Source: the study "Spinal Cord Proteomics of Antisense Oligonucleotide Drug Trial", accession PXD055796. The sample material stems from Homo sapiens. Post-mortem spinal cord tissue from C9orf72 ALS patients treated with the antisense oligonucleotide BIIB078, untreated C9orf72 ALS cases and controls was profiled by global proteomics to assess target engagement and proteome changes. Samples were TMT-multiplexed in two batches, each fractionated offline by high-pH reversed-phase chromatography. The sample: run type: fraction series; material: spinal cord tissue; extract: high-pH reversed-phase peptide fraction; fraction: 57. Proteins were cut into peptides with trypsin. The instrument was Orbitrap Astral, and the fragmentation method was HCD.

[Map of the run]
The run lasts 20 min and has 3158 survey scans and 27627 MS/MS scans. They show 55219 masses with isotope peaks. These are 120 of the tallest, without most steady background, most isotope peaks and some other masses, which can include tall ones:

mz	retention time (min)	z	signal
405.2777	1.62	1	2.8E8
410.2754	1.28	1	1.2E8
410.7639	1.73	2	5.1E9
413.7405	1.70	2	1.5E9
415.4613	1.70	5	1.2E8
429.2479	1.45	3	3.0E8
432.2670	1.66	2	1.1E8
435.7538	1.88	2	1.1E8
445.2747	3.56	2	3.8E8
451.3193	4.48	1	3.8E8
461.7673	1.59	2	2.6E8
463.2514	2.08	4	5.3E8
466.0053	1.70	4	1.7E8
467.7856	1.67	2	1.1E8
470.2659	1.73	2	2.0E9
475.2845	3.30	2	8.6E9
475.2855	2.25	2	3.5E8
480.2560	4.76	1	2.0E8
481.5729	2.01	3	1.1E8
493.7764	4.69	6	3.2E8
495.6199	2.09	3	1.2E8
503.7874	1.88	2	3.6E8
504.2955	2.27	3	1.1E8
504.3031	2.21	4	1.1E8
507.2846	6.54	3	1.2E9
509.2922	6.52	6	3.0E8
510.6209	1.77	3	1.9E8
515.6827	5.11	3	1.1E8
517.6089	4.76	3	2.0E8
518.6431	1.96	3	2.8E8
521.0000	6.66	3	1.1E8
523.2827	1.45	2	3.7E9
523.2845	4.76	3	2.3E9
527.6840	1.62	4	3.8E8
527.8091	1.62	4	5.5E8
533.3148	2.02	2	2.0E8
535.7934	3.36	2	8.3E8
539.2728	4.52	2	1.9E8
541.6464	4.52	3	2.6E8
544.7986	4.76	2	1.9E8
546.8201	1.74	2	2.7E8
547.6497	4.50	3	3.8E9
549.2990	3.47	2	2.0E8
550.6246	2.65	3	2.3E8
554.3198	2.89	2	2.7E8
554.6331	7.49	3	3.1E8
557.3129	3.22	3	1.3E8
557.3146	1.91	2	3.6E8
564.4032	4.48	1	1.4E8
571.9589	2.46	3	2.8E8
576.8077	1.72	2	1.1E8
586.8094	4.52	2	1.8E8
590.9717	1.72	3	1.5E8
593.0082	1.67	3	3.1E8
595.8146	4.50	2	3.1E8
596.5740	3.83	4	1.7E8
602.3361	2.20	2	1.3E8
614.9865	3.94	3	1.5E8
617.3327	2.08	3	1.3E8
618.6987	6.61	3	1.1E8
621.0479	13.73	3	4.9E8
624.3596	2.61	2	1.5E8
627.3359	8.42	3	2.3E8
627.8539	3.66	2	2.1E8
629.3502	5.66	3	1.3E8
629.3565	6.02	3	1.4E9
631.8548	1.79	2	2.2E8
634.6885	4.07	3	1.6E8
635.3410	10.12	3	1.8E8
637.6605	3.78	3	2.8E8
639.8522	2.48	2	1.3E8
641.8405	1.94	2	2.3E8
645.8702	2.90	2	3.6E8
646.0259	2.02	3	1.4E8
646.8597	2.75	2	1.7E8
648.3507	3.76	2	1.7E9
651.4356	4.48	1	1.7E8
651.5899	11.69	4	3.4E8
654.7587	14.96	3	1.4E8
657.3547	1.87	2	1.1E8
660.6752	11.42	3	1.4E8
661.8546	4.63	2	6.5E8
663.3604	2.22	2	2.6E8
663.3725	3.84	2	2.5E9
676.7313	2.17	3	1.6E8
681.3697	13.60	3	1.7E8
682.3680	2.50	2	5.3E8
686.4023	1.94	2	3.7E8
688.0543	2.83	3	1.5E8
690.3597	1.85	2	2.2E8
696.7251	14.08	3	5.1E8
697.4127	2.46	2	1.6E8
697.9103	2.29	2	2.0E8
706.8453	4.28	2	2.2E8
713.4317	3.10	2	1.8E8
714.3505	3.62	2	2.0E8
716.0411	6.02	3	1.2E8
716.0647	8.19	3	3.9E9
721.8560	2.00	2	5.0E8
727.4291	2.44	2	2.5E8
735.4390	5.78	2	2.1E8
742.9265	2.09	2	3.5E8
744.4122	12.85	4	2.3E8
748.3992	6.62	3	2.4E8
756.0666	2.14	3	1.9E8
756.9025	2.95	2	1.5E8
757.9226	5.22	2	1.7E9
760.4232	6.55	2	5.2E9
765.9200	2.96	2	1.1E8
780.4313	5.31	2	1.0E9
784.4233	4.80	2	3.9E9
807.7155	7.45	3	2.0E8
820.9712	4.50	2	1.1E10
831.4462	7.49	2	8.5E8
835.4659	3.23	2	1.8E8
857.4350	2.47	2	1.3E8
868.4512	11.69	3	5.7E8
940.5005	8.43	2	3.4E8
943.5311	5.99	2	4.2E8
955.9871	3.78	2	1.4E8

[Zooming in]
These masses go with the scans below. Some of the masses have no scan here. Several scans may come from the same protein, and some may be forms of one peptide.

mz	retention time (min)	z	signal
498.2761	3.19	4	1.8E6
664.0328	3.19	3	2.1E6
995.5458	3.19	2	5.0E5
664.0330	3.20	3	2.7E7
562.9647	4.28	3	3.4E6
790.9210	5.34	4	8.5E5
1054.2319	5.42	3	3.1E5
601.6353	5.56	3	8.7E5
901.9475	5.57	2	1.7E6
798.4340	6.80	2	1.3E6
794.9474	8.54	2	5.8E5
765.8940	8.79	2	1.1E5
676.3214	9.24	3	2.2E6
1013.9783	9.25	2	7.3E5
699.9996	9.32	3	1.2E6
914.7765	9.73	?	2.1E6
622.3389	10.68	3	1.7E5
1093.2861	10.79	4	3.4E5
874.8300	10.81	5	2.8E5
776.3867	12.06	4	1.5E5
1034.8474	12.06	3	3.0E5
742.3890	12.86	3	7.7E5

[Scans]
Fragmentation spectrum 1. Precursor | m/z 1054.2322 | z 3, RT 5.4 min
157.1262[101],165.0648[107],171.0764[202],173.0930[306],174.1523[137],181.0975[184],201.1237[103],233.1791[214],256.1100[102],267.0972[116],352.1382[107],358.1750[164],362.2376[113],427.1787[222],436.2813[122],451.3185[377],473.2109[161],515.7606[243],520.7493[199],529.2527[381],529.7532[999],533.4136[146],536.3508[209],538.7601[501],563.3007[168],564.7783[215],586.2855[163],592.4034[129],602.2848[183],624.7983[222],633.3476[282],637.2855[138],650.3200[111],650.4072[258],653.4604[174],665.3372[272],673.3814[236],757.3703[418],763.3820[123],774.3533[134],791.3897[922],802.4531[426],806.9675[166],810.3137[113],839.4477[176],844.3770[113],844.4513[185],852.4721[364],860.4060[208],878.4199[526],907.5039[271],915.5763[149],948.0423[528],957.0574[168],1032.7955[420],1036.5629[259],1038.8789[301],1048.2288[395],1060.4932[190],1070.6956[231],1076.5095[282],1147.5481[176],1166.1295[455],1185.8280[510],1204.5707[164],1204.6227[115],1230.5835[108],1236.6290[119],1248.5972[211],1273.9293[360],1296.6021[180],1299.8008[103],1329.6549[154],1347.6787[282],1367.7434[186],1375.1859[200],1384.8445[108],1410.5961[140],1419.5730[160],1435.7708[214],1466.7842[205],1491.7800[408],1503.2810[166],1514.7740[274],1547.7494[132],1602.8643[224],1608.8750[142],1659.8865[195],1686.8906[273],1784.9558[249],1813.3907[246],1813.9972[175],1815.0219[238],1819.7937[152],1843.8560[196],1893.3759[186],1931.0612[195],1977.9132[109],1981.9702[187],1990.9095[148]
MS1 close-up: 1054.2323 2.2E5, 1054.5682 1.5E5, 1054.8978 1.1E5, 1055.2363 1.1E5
ID: [+304.2071]-NNEESPTATVAEQGEDITSK[+304.2071]K[+304.2071] [very strong, 99%]
Protein: Peptidyl-prolyl cis-trans isomerase FKBP5 (FKBP5, Q13451)
Fragment ions: 791.3897 b4; 948.0423 y12-H2O++; 878.4199 b5; 1048.2288 prec-H2O+++; 451.3185 y1; 1076.5095 b7; 1347.6787 b10; 907.5039 y11++; 650.4072 y6++; 1248.5972 b9; 536.3508 y4++; 860.4060 b5-H2O; 1843.8560 b15-H2O; 1147.5481 b8; 1813.9972 y11; 957.0574 y12++; 1329.6549 b10-H2O; 774.3533 b4-NH3; 1547.7494 b12; 763.3820 a4; 1230.5835 b9-H2O; 1299.8008 y6

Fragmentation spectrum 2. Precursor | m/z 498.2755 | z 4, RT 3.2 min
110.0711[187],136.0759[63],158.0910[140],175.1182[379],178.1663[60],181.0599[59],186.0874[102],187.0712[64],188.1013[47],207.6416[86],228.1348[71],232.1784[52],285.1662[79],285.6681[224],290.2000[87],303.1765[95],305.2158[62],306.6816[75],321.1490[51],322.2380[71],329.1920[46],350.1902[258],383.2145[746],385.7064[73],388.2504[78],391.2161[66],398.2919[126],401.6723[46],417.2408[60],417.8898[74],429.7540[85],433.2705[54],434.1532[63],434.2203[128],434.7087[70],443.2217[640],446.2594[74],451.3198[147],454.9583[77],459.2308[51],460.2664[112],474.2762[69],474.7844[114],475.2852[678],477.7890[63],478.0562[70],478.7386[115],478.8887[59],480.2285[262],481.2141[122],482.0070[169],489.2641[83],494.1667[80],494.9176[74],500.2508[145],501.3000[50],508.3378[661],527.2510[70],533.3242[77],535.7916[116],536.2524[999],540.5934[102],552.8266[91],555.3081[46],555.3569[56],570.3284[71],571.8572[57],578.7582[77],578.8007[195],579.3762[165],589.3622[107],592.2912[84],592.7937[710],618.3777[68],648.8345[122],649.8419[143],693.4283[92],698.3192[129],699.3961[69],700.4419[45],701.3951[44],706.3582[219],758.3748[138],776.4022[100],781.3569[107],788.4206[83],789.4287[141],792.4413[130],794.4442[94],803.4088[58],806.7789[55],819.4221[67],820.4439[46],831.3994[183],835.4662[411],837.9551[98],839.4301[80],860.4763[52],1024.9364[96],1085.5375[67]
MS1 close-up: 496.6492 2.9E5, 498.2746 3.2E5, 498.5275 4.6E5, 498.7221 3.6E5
ID: [+304.2071]-QHEADADLINAGK[+304.2071] [very strong, 99%]
Protein: Succinyl-CoA:3-ketoacid coenzyme A transferase 1, mitochondrial (OXCT1, P55809)
Fragment ions: 536.2524 b7++; 592.7937 b8++; 508.3378 y2; 443.2217 b5++; 350.1902 b3++; 285.6681 b2++; 706.3582 b10++; 110.0711 imm. H; 579.3762 y3; 451.3198 y1; 434.2203 b5-H2O++; 478.7386 b6++; 385.7064 b4++; 570.3284 b2; 434.7087 b5-NH3++; 527.2510 b7-H2O++; 433.2705 b1

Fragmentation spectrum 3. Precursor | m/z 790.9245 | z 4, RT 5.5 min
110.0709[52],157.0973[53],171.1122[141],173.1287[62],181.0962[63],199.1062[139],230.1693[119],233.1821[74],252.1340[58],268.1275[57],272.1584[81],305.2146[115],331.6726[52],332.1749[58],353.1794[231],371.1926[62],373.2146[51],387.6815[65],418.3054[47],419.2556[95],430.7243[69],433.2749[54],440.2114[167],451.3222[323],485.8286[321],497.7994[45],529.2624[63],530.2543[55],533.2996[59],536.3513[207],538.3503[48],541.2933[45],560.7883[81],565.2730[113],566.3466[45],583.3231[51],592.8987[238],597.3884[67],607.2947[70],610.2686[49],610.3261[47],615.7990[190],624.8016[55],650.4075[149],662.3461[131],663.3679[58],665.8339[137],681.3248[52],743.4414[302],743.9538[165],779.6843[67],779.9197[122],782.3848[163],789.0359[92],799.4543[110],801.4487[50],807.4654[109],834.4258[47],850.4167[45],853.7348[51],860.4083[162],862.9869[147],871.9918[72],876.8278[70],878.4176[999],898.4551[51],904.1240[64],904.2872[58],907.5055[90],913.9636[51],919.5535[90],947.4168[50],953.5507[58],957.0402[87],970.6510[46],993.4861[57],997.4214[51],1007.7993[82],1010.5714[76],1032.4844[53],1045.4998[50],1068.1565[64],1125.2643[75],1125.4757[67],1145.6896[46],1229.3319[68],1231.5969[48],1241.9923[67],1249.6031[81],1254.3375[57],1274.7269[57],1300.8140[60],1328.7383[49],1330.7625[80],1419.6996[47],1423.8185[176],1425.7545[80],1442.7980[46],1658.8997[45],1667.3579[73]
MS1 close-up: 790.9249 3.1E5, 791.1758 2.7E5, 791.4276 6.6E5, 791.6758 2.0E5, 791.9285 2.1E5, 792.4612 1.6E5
Same neutral mass as scan 1, at another charge and at about the same time. Shared peaks include scan 1's b5, y1, y4++, y6++, y11++ and y12++.
ID: [+304.2071]-NNEESPTATVAEQGEDITSK[+304.2071]K[+304.2071] [very strong, 98%]
Protein: Peptidyl-prolyl cis-trans isomerase FKBP5 (FKBP5, Q13451)
Fragment ions: 878.4176 b5; 451.3222 y1; 485.8286 y3++; 743.4414 y8++; 592.8987 y5++; 536.3513 y4++; 860.4083 b5-H2O; 650.4075 y6++; 862.9869 y10-H2O++; 662.3461 b3; 305.2146 intact tag; 807.4654 y9++; 419.2556 b1; 907.5055 y11++; 957.0402 y12++; 272.1584 internal ATV; 871.9918 y10++; 371.1926 internal PTAT; 533.2996 b2; 970.6510 y3; 541.2933 internal PTATVA; 850.4167 a5

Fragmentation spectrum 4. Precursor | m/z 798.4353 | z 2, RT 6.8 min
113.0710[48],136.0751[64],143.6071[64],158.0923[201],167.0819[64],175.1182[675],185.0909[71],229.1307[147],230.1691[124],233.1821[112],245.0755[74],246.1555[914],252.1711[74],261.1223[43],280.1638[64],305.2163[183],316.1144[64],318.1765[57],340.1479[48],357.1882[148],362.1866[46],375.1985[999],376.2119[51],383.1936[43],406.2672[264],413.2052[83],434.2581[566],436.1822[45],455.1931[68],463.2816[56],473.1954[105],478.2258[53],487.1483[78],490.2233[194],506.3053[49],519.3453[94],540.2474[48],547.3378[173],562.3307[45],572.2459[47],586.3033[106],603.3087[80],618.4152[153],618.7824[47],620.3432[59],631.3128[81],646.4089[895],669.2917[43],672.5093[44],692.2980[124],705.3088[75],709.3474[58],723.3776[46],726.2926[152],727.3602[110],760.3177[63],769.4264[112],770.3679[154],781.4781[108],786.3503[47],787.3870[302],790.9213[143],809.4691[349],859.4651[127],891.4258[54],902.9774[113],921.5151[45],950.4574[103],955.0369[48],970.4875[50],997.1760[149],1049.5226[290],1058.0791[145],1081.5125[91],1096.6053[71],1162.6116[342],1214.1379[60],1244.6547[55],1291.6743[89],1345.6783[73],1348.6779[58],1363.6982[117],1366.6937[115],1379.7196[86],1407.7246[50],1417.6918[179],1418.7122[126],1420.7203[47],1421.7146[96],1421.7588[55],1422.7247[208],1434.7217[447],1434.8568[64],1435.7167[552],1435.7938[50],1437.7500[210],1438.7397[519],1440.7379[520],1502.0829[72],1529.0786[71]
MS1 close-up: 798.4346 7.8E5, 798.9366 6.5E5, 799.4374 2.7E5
ID: [+304.2071]-EIVYPSIDEAR [very strong, 99%]
Protein: Phosphatidylinositol-3-phosphate phosphatase MTMR1 (MTMR1, Q13613)
Fragment ions: 375.1985 y3; 246.1555 y2; 646.4089 b3; 175.1182 y1; 434.2581 b1; 809.4691 b4; 1162.6116 y10; 787.3870 y7; 1049.5226 y9; 406.2672 a1; 158.0923 y1-NH3; 490.2233 y4; 305.2163 intact tag; 547.3378 b2; 770.3679 y7-NH3; 618.4152 a3; 357.1882 y3-H2O; 229.1307 y2-NH3; 781.4781 a4; 473.1954 y4-NH3; 950.4574 y8; 519.3453 a2; 413.2052 internal PSID; 603.3087 y5; 245.0755 internal DE; 185.0909 internal PS; 136.0751 imm. Y; 167.0819 internal PS-H2O; 316.1144 internal DEA; 1421.7588 b10; 261.1223 internal YP

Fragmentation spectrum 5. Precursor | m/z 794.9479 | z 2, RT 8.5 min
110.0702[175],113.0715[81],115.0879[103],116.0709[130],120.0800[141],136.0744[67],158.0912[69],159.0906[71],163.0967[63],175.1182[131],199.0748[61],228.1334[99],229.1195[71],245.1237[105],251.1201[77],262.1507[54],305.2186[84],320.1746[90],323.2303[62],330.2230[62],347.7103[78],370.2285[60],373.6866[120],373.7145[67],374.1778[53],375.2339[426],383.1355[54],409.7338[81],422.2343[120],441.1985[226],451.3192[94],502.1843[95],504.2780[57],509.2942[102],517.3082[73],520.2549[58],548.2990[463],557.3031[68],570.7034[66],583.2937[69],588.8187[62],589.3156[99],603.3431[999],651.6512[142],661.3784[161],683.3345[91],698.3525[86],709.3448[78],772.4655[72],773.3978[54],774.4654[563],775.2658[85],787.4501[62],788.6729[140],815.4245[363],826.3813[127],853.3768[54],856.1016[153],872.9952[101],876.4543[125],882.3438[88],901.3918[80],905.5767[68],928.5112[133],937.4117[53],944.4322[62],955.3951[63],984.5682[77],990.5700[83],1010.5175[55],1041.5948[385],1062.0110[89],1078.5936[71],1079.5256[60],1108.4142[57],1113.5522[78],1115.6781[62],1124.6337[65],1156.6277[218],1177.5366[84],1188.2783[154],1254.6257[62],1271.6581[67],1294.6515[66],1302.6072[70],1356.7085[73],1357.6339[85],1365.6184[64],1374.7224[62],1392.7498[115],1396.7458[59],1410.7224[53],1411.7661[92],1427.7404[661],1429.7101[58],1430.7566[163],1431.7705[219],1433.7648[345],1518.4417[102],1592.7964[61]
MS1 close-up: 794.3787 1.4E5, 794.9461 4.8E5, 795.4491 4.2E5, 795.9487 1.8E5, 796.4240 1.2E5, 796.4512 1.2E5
ID: [+304.2071]-QDIIPDVEISR [very strong, 99%]
Protein: MAP kinase-activating death domain protein (MADD, Q8WXG6)
Fragment ions: 603.3431 y5; 774.4654 b4; 548.2990 b2; 375.2339 y3; 1041.5948 y9; 815.4245 y7; 441.1985 internal PDVE; 1156.6277 y10; 661.3784 b3; 928.5112 y8; 175.1182 y1; 245.1237 y2-NH3; 158.0912 y1-NH3; 1396.7458 b10-H2O; 504.2780 y4; 262.1507 y2

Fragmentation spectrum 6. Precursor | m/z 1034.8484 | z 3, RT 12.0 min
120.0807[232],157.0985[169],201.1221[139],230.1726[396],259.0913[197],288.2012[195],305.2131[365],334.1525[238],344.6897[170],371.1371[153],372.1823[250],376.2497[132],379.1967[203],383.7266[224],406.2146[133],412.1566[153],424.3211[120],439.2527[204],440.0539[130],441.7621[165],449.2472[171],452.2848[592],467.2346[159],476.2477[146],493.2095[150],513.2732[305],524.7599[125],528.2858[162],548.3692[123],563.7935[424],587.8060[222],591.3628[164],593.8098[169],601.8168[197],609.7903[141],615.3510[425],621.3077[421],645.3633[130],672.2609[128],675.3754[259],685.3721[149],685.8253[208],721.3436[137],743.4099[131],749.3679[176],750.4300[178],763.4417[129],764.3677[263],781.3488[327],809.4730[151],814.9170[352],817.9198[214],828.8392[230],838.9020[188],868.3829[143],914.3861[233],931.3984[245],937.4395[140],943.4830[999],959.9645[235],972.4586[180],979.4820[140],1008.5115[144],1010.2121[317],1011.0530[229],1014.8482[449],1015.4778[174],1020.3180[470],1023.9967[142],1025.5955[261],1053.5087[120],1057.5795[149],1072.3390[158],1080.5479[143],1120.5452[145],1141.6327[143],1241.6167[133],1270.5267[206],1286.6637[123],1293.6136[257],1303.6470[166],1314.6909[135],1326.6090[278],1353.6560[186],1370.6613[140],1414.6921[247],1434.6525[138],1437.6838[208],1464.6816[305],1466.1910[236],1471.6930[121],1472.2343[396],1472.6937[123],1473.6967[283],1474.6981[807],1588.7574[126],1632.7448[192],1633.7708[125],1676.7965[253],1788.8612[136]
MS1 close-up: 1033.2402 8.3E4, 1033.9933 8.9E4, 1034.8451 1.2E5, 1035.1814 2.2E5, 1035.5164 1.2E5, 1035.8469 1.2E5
ID: [+304.2071]-FYQAELEELSFAEDTEEC[+57.0215]RK[+304.2071] [very strong, 99%]
Protein: Serpin B8 (SERPINB8, P50452)
Fragment ions: 943.4830 b5; 452.2848 b1; 615.3510 b2; 563.7935 y6++; 621.3077 y7++; 305.2131 intact tag; 513.2732 y5++; 1326.6090 b19++; 120.0807 imm. F; 685.8253 y8++; 750.4300 y3-NH3; 1015.4778 y14-NH3++; 1008.5115 y5-NH3; 1023.9967 y14++; 1370.6613 y8; 721.3436 y9++; 1788.8612 y12; 1241.6167 y7; 743.4099 b3; 1588.7574 y10

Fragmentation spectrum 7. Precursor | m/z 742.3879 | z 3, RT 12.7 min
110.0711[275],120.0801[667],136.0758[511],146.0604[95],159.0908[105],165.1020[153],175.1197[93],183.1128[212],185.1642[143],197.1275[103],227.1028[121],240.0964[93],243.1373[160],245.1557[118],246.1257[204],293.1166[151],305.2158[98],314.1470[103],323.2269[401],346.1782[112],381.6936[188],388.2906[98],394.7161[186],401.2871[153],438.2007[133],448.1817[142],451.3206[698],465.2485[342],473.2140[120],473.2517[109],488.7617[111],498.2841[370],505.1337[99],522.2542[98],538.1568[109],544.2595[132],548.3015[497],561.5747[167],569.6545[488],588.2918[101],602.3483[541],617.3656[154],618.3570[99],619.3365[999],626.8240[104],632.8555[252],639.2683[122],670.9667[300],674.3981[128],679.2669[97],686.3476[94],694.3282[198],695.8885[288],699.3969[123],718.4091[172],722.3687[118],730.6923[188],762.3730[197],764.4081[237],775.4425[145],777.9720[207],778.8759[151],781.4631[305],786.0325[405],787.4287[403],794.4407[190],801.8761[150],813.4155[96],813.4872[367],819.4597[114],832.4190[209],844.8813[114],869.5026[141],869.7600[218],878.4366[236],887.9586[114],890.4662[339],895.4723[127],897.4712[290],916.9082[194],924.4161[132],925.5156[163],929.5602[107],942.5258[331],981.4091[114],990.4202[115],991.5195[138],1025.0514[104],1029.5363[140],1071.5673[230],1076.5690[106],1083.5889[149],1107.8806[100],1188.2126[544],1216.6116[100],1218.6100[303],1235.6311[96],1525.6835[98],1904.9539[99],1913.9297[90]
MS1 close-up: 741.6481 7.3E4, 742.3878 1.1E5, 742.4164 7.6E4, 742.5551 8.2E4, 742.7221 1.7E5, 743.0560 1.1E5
ID: [+304.2071]-GGEAVC[+57.0215]LYEEPVSELLR [very strong, 99%]
Protein: Beta-mannosidase (MANBA, O00462)
Fragment ions: 619.3365 b4; 136.0758 imm. Y; 548.3015 b3; 813.4872 y7; 942.5258 y8; 878.4366 b6; 1071.5673 y9; 718.4091 b5; 617.3656 y5; 401.2871 y3; 991.5195 b7; 699.3969 y6-NH3; 1216.6116 y10-H2O; 305.2158 intact tag; 175.1197 y1

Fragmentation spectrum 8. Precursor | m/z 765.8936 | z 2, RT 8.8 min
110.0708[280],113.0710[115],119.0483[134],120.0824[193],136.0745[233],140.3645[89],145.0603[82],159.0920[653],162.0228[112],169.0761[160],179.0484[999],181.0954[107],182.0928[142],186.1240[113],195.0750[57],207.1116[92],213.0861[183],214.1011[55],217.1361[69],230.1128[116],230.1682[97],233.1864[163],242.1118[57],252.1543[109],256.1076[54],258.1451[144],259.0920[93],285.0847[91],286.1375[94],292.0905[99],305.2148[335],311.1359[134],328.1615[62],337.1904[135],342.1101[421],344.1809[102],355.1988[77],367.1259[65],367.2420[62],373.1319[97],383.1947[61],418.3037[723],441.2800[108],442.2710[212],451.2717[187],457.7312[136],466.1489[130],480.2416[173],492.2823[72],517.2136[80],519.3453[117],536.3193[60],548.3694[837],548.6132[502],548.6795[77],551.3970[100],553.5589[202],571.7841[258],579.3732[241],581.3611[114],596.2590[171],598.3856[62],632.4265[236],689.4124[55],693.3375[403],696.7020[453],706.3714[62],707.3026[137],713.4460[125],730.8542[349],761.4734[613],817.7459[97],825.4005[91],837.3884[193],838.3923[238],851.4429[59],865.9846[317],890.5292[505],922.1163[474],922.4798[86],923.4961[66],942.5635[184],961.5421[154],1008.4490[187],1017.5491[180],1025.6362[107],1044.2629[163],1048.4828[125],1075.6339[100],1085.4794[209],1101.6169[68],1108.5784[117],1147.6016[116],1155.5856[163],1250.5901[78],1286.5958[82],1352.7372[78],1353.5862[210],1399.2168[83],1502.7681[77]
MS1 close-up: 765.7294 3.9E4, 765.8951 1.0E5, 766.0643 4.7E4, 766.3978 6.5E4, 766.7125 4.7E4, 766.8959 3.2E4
ID: no peptide assigned

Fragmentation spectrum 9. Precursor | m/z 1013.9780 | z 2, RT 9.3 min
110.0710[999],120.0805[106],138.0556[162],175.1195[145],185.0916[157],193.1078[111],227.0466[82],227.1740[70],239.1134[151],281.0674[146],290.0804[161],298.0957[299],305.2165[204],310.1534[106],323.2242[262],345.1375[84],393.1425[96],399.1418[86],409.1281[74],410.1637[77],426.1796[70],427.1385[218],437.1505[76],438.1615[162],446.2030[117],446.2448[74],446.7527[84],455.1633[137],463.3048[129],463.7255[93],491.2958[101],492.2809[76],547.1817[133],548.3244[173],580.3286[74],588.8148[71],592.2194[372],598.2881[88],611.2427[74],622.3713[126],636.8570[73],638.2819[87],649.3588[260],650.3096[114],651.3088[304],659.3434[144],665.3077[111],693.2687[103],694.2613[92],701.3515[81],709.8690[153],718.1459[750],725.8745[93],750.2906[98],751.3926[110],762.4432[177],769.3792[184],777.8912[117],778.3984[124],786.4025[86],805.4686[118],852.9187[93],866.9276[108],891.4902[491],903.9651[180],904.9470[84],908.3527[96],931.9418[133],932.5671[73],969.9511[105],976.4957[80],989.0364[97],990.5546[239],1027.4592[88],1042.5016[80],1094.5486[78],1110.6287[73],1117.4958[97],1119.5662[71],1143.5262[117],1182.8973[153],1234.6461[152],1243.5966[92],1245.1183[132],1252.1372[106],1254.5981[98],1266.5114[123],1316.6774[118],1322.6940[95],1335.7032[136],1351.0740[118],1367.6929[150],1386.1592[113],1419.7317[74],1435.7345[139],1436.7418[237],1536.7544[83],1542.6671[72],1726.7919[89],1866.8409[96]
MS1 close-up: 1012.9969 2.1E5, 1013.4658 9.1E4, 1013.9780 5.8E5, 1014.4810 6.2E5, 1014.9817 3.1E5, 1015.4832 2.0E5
ID: [+304.2071]-WGTIEVENTTHC[+57.0215]EF [very strong, 99%]
Protein: Septin-9 (SEPTIN9, Q9UHD8)
Fragment ions: 110.0710 imm. H; 891.4902 b5; 592.2194 y4; 649.3588 b3; 990.5546 b6; 1436.7418 b10 iso1; 427.1385 internal HC[+57.0215]E; 305.2165 intact tag; 762.4432 b4; 548.3244 b2; 1435.7345 b10; 455.1633 y3; 463.3048 a1; 778.3984 b11-NH3++; 1316.6774 b9-H2O; 777.8912 b11-H2O++; 866.9276 b12++; 120.0805 imm. F; 693.2687 y5; 491.2958 b1; 908.3527 y7; 399.1418 internal THC[+57.0215]; 437.1505 y3-H2O; 409.1281 internal HC[+57.0215]E-H2O

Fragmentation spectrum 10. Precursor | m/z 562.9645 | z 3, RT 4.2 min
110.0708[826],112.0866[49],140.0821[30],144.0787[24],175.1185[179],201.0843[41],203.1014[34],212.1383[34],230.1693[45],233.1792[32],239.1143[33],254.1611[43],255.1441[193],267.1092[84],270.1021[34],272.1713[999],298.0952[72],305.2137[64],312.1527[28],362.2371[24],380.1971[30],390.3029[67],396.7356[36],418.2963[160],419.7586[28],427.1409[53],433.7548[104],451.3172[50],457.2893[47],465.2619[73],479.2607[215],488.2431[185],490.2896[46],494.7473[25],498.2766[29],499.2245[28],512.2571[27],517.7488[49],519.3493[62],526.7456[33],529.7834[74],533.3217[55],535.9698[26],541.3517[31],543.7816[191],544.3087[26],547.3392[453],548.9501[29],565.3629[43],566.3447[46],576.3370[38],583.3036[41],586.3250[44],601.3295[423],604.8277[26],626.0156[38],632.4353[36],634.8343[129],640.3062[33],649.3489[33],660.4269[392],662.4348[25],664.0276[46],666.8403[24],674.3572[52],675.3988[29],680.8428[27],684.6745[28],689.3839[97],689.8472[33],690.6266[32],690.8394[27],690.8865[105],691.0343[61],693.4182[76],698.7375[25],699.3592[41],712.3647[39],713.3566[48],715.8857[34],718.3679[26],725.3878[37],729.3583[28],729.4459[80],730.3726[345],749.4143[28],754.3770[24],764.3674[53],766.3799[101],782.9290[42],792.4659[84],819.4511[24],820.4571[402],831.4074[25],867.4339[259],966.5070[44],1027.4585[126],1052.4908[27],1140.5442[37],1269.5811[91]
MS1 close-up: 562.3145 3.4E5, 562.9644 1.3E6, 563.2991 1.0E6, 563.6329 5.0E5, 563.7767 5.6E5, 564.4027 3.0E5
ID: [+304.2071]-LEIC[+57.0215]HEISEPR [very strong, 99%]
Protein: Stonin-2 (STON2, Q8WXE9)
Fragment ions: 272.1713 y2; 110.0708 imm. H; 547.3392 b2; 601.3295 y5; 820.4571 b4; 660.4269 b3; 730.3726 y6; 867.4339 y7; 479.2607 b5++; 255.1441 y2-NH3; 543.7816 b6++; 488.2431 y4; 175.1185 y1; 418.2963 b1; 634.8343 b8-H2O++; 1027.4585 y8; 1269.5811 y10; 267.1092 internal HE; 298.0952 internal C[+57.0215]H; 390.3029 a1; 305.2137 intact tag; 519.3493 a2; 427.1409 internal C[+57.0215]HE; 112.0866 imm. R-NH3; 254.1611 y2-H2O; 699.3592 b9-H2O++; 712.3647 y6-H2O; 1140.5442 y9; 632.4353 a3; 270.1021 internal C[+57.0215]H-CO; 239.1143 internal HE-CO

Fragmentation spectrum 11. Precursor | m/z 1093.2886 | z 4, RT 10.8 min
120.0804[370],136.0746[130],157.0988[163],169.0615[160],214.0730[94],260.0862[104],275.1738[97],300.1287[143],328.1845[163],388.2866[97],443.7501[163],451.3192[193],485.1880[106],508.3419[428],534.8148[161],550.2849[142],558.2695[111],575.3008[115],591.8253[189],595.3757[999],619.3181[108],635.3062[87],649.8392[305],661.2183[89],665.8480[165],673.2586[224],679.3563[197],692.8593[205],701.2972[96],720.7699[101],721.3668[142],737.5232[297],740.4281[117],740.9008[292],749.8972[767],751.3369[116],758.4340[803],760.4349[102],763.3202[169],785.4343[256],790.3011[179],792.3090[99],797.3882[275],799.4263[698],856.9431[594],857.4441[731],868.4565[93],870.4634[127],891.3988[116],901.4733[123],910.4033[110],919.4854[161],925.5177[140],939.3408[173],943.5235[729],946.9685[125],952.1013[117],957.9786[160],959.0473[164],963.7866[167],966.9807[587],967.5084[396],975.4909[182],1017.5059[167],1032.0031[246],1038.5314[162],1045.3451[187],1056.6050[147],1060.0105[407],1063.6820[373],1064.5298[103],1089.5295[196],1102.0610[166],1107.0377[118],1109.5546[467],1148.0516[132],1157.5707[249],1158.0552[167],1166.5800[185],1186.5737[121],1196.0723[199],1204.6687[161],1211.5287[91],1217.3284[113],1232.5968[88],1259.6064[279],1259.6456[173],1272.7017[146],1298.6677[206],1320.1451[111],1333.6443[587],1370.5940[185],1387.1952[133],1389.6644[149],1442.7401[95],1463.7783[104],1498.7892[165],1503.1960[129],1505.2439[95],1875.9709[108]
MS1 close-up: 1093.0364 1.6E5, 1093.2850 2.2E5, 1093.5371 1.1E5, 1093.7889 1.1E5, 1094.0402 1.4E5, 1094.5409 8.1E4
ID: [+304.2071]-K[+304.2071]EDSDDSLVDYGEGVNGQFNEDGSFIGQYSGK[+304.2071] via the M+1 peak [strong, 95%]
Protein: Neuronal cell adhesion molecule (NRCAM, Q92823)
Fragment ions: 595.3757 y3; 758.4340 y4; 749.8972 b8++; 857.4441 b10++ iso1; 943.5235 y6; 799.4263 b9++; 856.9431 b10++; 966.9807 b12++; 1109.5546 b15++; 508.3419 y2; 1060.0105 b14++; 120.0804 imm. F; 649.8392 b6++; 737.5232 b1; 740.9008 b8-H2O++; 1157.5707 b16-H2O++; 1298.6677 b6; 451.3192 y1; 1166.5800 b16++; 1158.0552 b16-NH3++; 665.8480 y10-NH3++; 1498.7892 b8; 443.7501 y5++; 157.0988 internal GV; 328.1845 internal LVD; 534.8148 b4++; 957.9786 b12-H2O++; 1389.6644 b20++; 1056.6050 y7; 1272.7017 y9-H2O; 300.1287 internal NGQ; 925.5177 y6-H2O; 136.0746 imm. Y; 1503.1960 b22-NH3++; 1186.5737 b17-NH3++; 740.4281 y4-H2O; 1320.1451 y22-H2O++; 1875.9709 b11; 260.0862 internal DGS

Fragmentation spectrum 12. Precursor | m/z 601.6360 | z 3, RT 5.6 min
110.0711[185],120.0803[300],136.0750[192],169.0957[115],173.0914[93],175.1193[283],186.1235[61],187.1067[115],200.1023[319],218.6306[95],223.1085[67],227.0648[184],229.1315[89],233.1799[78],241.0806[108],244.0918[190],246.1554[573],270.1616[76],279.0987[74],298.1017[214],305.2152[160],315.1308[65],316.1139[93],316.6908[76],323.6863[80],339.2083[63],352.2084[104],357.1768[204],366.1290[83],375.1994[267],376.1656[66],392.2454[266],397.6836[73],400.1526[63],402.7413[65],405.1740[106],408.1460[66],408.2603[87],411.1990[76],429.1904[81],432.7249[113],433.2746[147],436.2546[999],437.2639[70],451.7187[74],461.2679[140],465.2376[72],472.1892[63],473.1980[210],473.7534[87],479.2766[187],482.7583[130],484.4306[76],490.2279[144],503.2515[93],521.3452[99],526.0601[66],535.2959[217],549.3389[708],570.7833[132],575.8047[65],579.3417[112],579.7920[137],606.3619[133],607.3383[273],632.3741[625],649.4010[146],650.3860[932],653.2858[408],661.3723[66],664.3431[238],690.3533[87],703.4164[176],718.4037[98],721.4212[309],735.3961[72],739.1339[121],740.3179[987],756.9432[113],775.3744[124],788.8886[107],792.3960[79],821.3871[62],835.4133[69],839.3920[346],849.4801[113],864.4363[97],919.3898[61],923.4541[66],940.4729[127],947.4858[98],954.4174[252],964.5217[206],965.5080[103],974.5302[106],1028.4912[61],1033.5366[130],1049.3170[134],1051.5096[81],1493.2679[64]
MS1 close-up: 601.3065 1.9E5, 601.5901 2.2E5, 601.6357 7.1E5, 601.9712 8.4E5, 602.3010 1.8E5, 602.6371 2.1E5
ID: [+304.2071]-MLTAQDVSYDEAR [very strong, 99%]
Protein: Spectrin beta chain, non-erythrocytic 2 (SPTBN2, O15020)
Fragment ions: 436.2546 b1; 740.3179 y6; 650.3860 b3; 549.3389 b2; 632.3741 b3-H2O; 246.1554 y2; 653.2858 y5; 839.3920 y7; 200.1023 internal AQ; 721.4212 b4; 175.1193 y1; 375.1994 y3; 954.4174 y8; 298.1017 internal DEA-H2O; 473.1980 y4-NH3; 964.5217 b6; 136.0750 imm. Y; 244.0918 internal QD; 703.4164 b4-H2O; 305.2152 intact tag; 490.2279 y4; 169.0957 internal VS-H2O; 187.1067 internal VS; 849.4801 b5; 521.3452 a2; 947.4858 b6-NH3; 173.0914 internal TA; 316.1139 internal DEA; 229.1315 y2-NH3; 408.2603 a1; 366.1290 internal SYD; 411.1990 y7-H2O++; 279.0987 internal YD; 315.1308 internal AQD; 821.3871 y7-H2O

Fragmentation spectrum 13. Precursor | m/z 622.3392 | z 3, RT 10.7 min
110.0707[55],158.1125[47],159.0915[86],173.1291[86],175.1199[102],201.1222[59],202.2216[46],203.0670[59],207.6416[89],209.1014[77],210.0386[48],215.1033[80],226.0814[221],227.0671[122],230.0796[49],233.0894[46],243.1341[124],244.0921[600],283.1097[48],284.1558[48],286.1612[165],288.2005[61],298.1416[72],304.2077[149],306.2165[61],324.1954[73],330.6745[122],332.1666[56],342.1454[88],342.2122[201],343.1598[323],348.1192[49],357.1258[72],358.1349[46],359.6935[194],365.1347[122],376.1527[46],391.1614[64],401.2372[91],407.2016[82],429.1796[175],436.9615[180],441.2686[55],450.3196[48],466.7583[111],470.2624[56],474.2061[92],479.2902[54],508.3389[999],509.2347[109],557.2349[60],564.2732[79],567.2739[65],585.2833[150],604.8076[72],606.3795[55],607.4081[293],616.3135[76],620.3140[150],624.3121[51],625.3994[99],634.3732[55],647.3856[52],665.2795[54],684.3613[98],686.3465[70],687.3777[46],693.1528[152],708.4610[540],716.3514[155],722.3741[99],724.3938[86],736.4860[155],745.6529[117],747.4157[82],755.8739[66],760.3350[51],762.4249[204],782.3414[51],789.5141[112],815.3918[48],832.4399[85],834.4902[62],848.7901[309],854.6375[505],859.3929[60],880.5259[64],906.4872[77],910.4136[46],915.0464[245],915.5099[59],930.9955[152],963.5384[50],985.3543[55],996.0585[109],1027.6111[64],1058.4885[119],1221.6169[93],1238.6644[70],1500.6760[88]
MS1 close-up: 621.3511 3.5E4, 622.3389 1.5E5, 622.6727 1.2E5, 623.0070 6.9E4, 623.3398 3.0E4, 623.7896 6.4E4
ID: DQVELVENMVTVGK[+304.2071] [very strong, 99%]
Protein: Adenosine 5'-monophosphoramidase HINT3 (HINT3, Q9NQE9)
Fragment ions: 508.3389 y2; 244.0921 b2; 708.4610 y4; 343.1598 b3; 607.4081 y3; 226.0814 b2-H2O; 585.2833 b5; 304.2077 y3++; 227.0671 b2-NH3; 1058.4885 b9; 789.5141 y5-H2O; 684.3613 b6; 567.2739 b5-H2O; 470.2624 internal QVEL; 441.2686 internal VELV; 910.4136 b8-NH3

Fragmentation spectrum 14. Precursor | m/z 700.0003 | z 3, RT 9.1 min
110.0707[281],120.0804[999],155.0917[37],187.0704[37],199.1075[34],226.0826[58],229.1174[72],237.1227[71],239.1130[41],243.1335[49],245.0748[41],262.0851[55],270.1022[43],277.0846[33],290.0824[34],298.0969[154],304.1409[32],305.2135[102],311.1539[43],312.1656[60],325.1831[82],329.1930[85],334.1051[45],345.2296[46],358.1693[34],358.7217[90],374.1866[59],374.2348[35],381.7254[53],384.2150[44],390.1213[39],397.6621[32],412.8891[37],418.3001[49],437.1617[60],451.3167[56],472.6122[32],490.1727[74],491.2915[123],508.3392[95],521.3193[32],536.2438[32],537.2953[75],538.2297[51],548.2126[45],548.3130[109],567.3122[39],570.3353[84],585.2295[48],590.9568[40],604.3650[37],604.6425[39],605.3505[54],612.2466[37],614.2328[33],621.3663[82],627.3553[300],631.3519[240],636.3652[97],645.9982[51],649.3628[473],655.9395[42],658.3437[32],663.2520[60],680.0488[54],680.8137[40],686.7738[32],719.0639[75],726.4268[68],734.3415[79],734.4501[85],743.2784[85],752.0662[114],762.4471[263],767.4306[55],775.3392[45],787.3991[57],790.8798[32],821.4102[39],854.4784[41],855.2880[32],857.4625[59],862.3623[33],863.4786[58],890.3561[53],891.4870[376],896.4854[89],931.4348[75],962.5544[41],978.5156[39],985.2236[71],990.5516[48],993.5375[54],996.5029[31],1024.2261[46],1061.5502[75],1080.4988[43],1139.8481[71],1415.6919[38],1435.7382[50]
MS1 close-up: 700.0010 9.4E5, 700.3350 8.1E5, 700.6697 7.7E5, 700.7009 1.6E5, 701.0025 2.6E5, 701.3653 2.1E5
Compared with scan 9, this peptide measures about 71.04 Da heavier. Shared peaks include that scan's b1, b2, b3, b4, b5, b6 and b10. Moved by the same mass: that scan's y4 to 663.2520 (y5 here).
ID: [+304.2071]-WGTIEVENTTHC[+57.0215]EFA [very strong, 99%]
Protein: Septin-9 (SEPTIN9, Q9UHD8)
Fragment ions: 120.0804 imm. F; 649.3628 b3; 891.4870 b5; 110.0707 imm. H; 762.4471 b4; 631.3519 b3-H2O; 491.2915 b1; 548.3130 b2; 305.2135 intact tag; 734.4501 a4; 621.3663 a3; 931.4348 b13++; 237.1227 y2; 663.2520 y5; 1435.7382 b10; 990.5516 b6; 962.5544 a6

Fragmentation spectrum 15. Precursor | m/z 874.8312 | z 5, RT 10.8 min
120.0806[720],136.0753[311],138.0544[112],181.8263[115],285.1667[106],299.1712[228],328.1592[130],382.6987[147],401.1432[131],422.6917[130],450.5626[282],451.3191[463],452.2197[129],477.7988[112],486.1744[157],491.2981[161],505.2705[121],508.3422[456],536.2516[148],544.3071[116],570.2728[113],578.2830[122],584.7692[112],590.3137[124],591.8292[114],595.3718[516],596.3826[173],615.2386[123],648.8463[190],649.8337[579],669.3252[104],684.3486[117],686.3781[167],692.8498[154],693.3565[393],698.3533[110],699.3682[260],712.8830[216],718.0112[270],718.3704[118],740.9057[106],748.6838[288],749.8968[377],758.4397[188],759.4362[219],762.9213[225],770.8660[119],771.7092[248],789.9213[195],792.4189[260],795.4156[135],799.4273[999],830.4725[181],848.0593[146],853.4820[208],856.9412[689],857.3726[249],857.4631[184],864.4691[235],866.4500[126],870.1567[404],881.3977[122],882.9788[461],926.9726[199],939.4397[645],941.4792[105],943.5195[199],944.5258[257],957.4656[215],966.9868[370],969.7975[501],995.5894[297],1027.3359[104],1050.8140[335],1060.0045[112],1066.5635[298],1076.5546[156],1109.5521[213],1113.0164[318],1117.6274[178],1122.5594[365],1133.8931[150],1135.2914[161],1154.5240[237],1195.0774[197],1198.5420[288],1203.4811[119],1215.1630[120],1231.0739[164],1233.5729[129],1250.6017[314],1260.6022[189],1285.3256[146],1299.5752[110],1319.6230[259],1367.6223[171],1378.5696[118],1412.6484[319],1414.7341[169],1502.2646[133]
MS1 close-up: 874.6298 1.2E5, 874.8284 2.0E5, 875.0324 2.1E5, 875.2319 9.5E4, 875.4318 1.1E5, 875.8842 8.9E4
ID: [+304.2071]-K[+304.2071]EDSDDSLVDYGEGVNGQFNEDGSFIGQYSGK[+304.2071] via the M+1 peak [very strong, 98%]
Protein: Neuronal cell adhesion molecule (NRCAM, Q92823)
Fragment ions: 799.4273 b9++; 120.0806 imm. F; 856.9412 b10++; 649.8337 b6++; 595.3718 y3; 451.3191 y1; 508.3422 y2; 693.3565 b7++; 749.8968 b8++; 966.9868 b12++; 1250.6017 b18-NH3++; 136.0753 imm. Y; 944.5258 y6 iso1; 299.1712 internal IGQ; 759.4362 y4 iso1; 1109.5521 b15++; 943.5195 y6; 926.9726 y14++; 1195.0774 b17++; 758.4397 y4; 491.2981 b3++; 328.1592 internal GVNG; 684.3486 b7-H2O++; 1060.0045 b14++; 740.9057 b8-H2O++

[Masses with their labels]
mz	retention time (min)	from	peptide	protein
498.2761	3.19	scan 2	[+304.2071]-QHEADADLINAGK[+304.2071]	OXCT1
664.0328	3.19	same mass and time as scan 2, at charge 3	[+304.2071]-QHEADADLINAGK[+304.2071]	OXCT1
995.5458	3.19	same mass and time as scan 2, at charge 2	[+304.2071]-QHEADADLINAGK[+304.2071]	OXCT1
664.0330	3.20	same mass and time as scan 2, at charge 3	[+304.2071]-QHEADADLINAGK[+304.2071]	OXCT1
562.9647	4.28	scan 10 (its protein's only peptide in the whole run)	[+304.2071]-LEIC[+57.0215]HEISEPR	STON2 (rests on one peptide)
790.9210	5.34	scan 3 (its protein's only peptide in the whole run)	[+304.2071]-NNEESPTATVAEQGEDITSK[+304.2071]K[+304.2071]	FKBP5 (rests on one peptide)
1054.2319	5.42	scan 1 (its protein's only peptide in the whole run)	[+304.2071]-NNEESPTATVAEQGEDITSK[+304.2071]K[+304.2071]	FKBP5 (rests on one peptide)
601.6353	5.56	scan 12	[+304.2071]-MLTAQDVSYDEAR	SPTBN2
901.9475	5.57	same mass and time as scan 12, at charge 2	[+304.2071]-MLTAQDVSYDEAR	SPTBN2
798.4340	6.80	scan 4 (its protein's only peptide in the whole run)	[+304.2071]-EIVYPSIDEAR	MTMR1 (rests on one peptide)
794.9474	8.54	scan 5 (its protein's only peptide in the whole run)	[+304.2071]-QDIIPDVEISR	MADD (rests on one peptide)
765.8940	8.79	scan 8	no label	-
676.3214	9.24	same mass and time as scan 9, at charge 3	[+304.2071]-WGTIEVENTTHC[+57.0215]EF	SEPTIN9
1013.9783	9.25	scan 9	[+304.2071]-WGTIEVENTTHC[+57.0215]EF	SEPTIN9
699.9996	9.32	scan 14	[+304.2071]-WGTIEVENTTHC[+57.0215]EFA	SEPTIN9
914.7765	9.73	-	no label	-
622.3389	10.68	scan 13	DQVELVENMVTVGK[+304.2071]	HINT3
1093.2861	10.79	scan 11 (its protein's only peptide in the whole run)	[+304.2071]-K[+304.2071]EDSDDSLVDYGEGVNGQFNEDGSFIGQYSGK[+304.2071] via the M+1 peak	NRCAM (rests on one peptide)
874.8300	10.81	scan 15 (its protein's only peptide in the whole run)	[+304.2071]-K[+304.2071]EDSDDSLVDYGEGVNGQFNEDGSFIGQYSGK[+304.2071] via the M+1 peak	NRCAM (rests on one peptide)
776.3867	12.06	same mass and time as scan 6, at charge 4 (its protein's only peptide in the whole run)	[+304.2071]-FYQAELEELSFAEDTEEC[+57.0215]RK[+304.2071]	SERPINB8 (rests on one peptide)
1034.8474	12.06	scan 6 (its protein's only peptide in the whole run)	[+304.2071]-FYQAELEELSFAEDTEEC[+57.0215]RK[+304.2071]	SERPINB8 (rests on one peptide)
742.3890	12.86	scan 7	[+304.2071]-GGEAVC[+57.0215]LYEEPVSELLR	MANBA

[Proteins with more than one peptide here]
- Scans 9 and 14: 2 peptides of Septin-9 (SEPTIN9, Q9UHD8). These scans cover residues 520-534 of its 586 residues.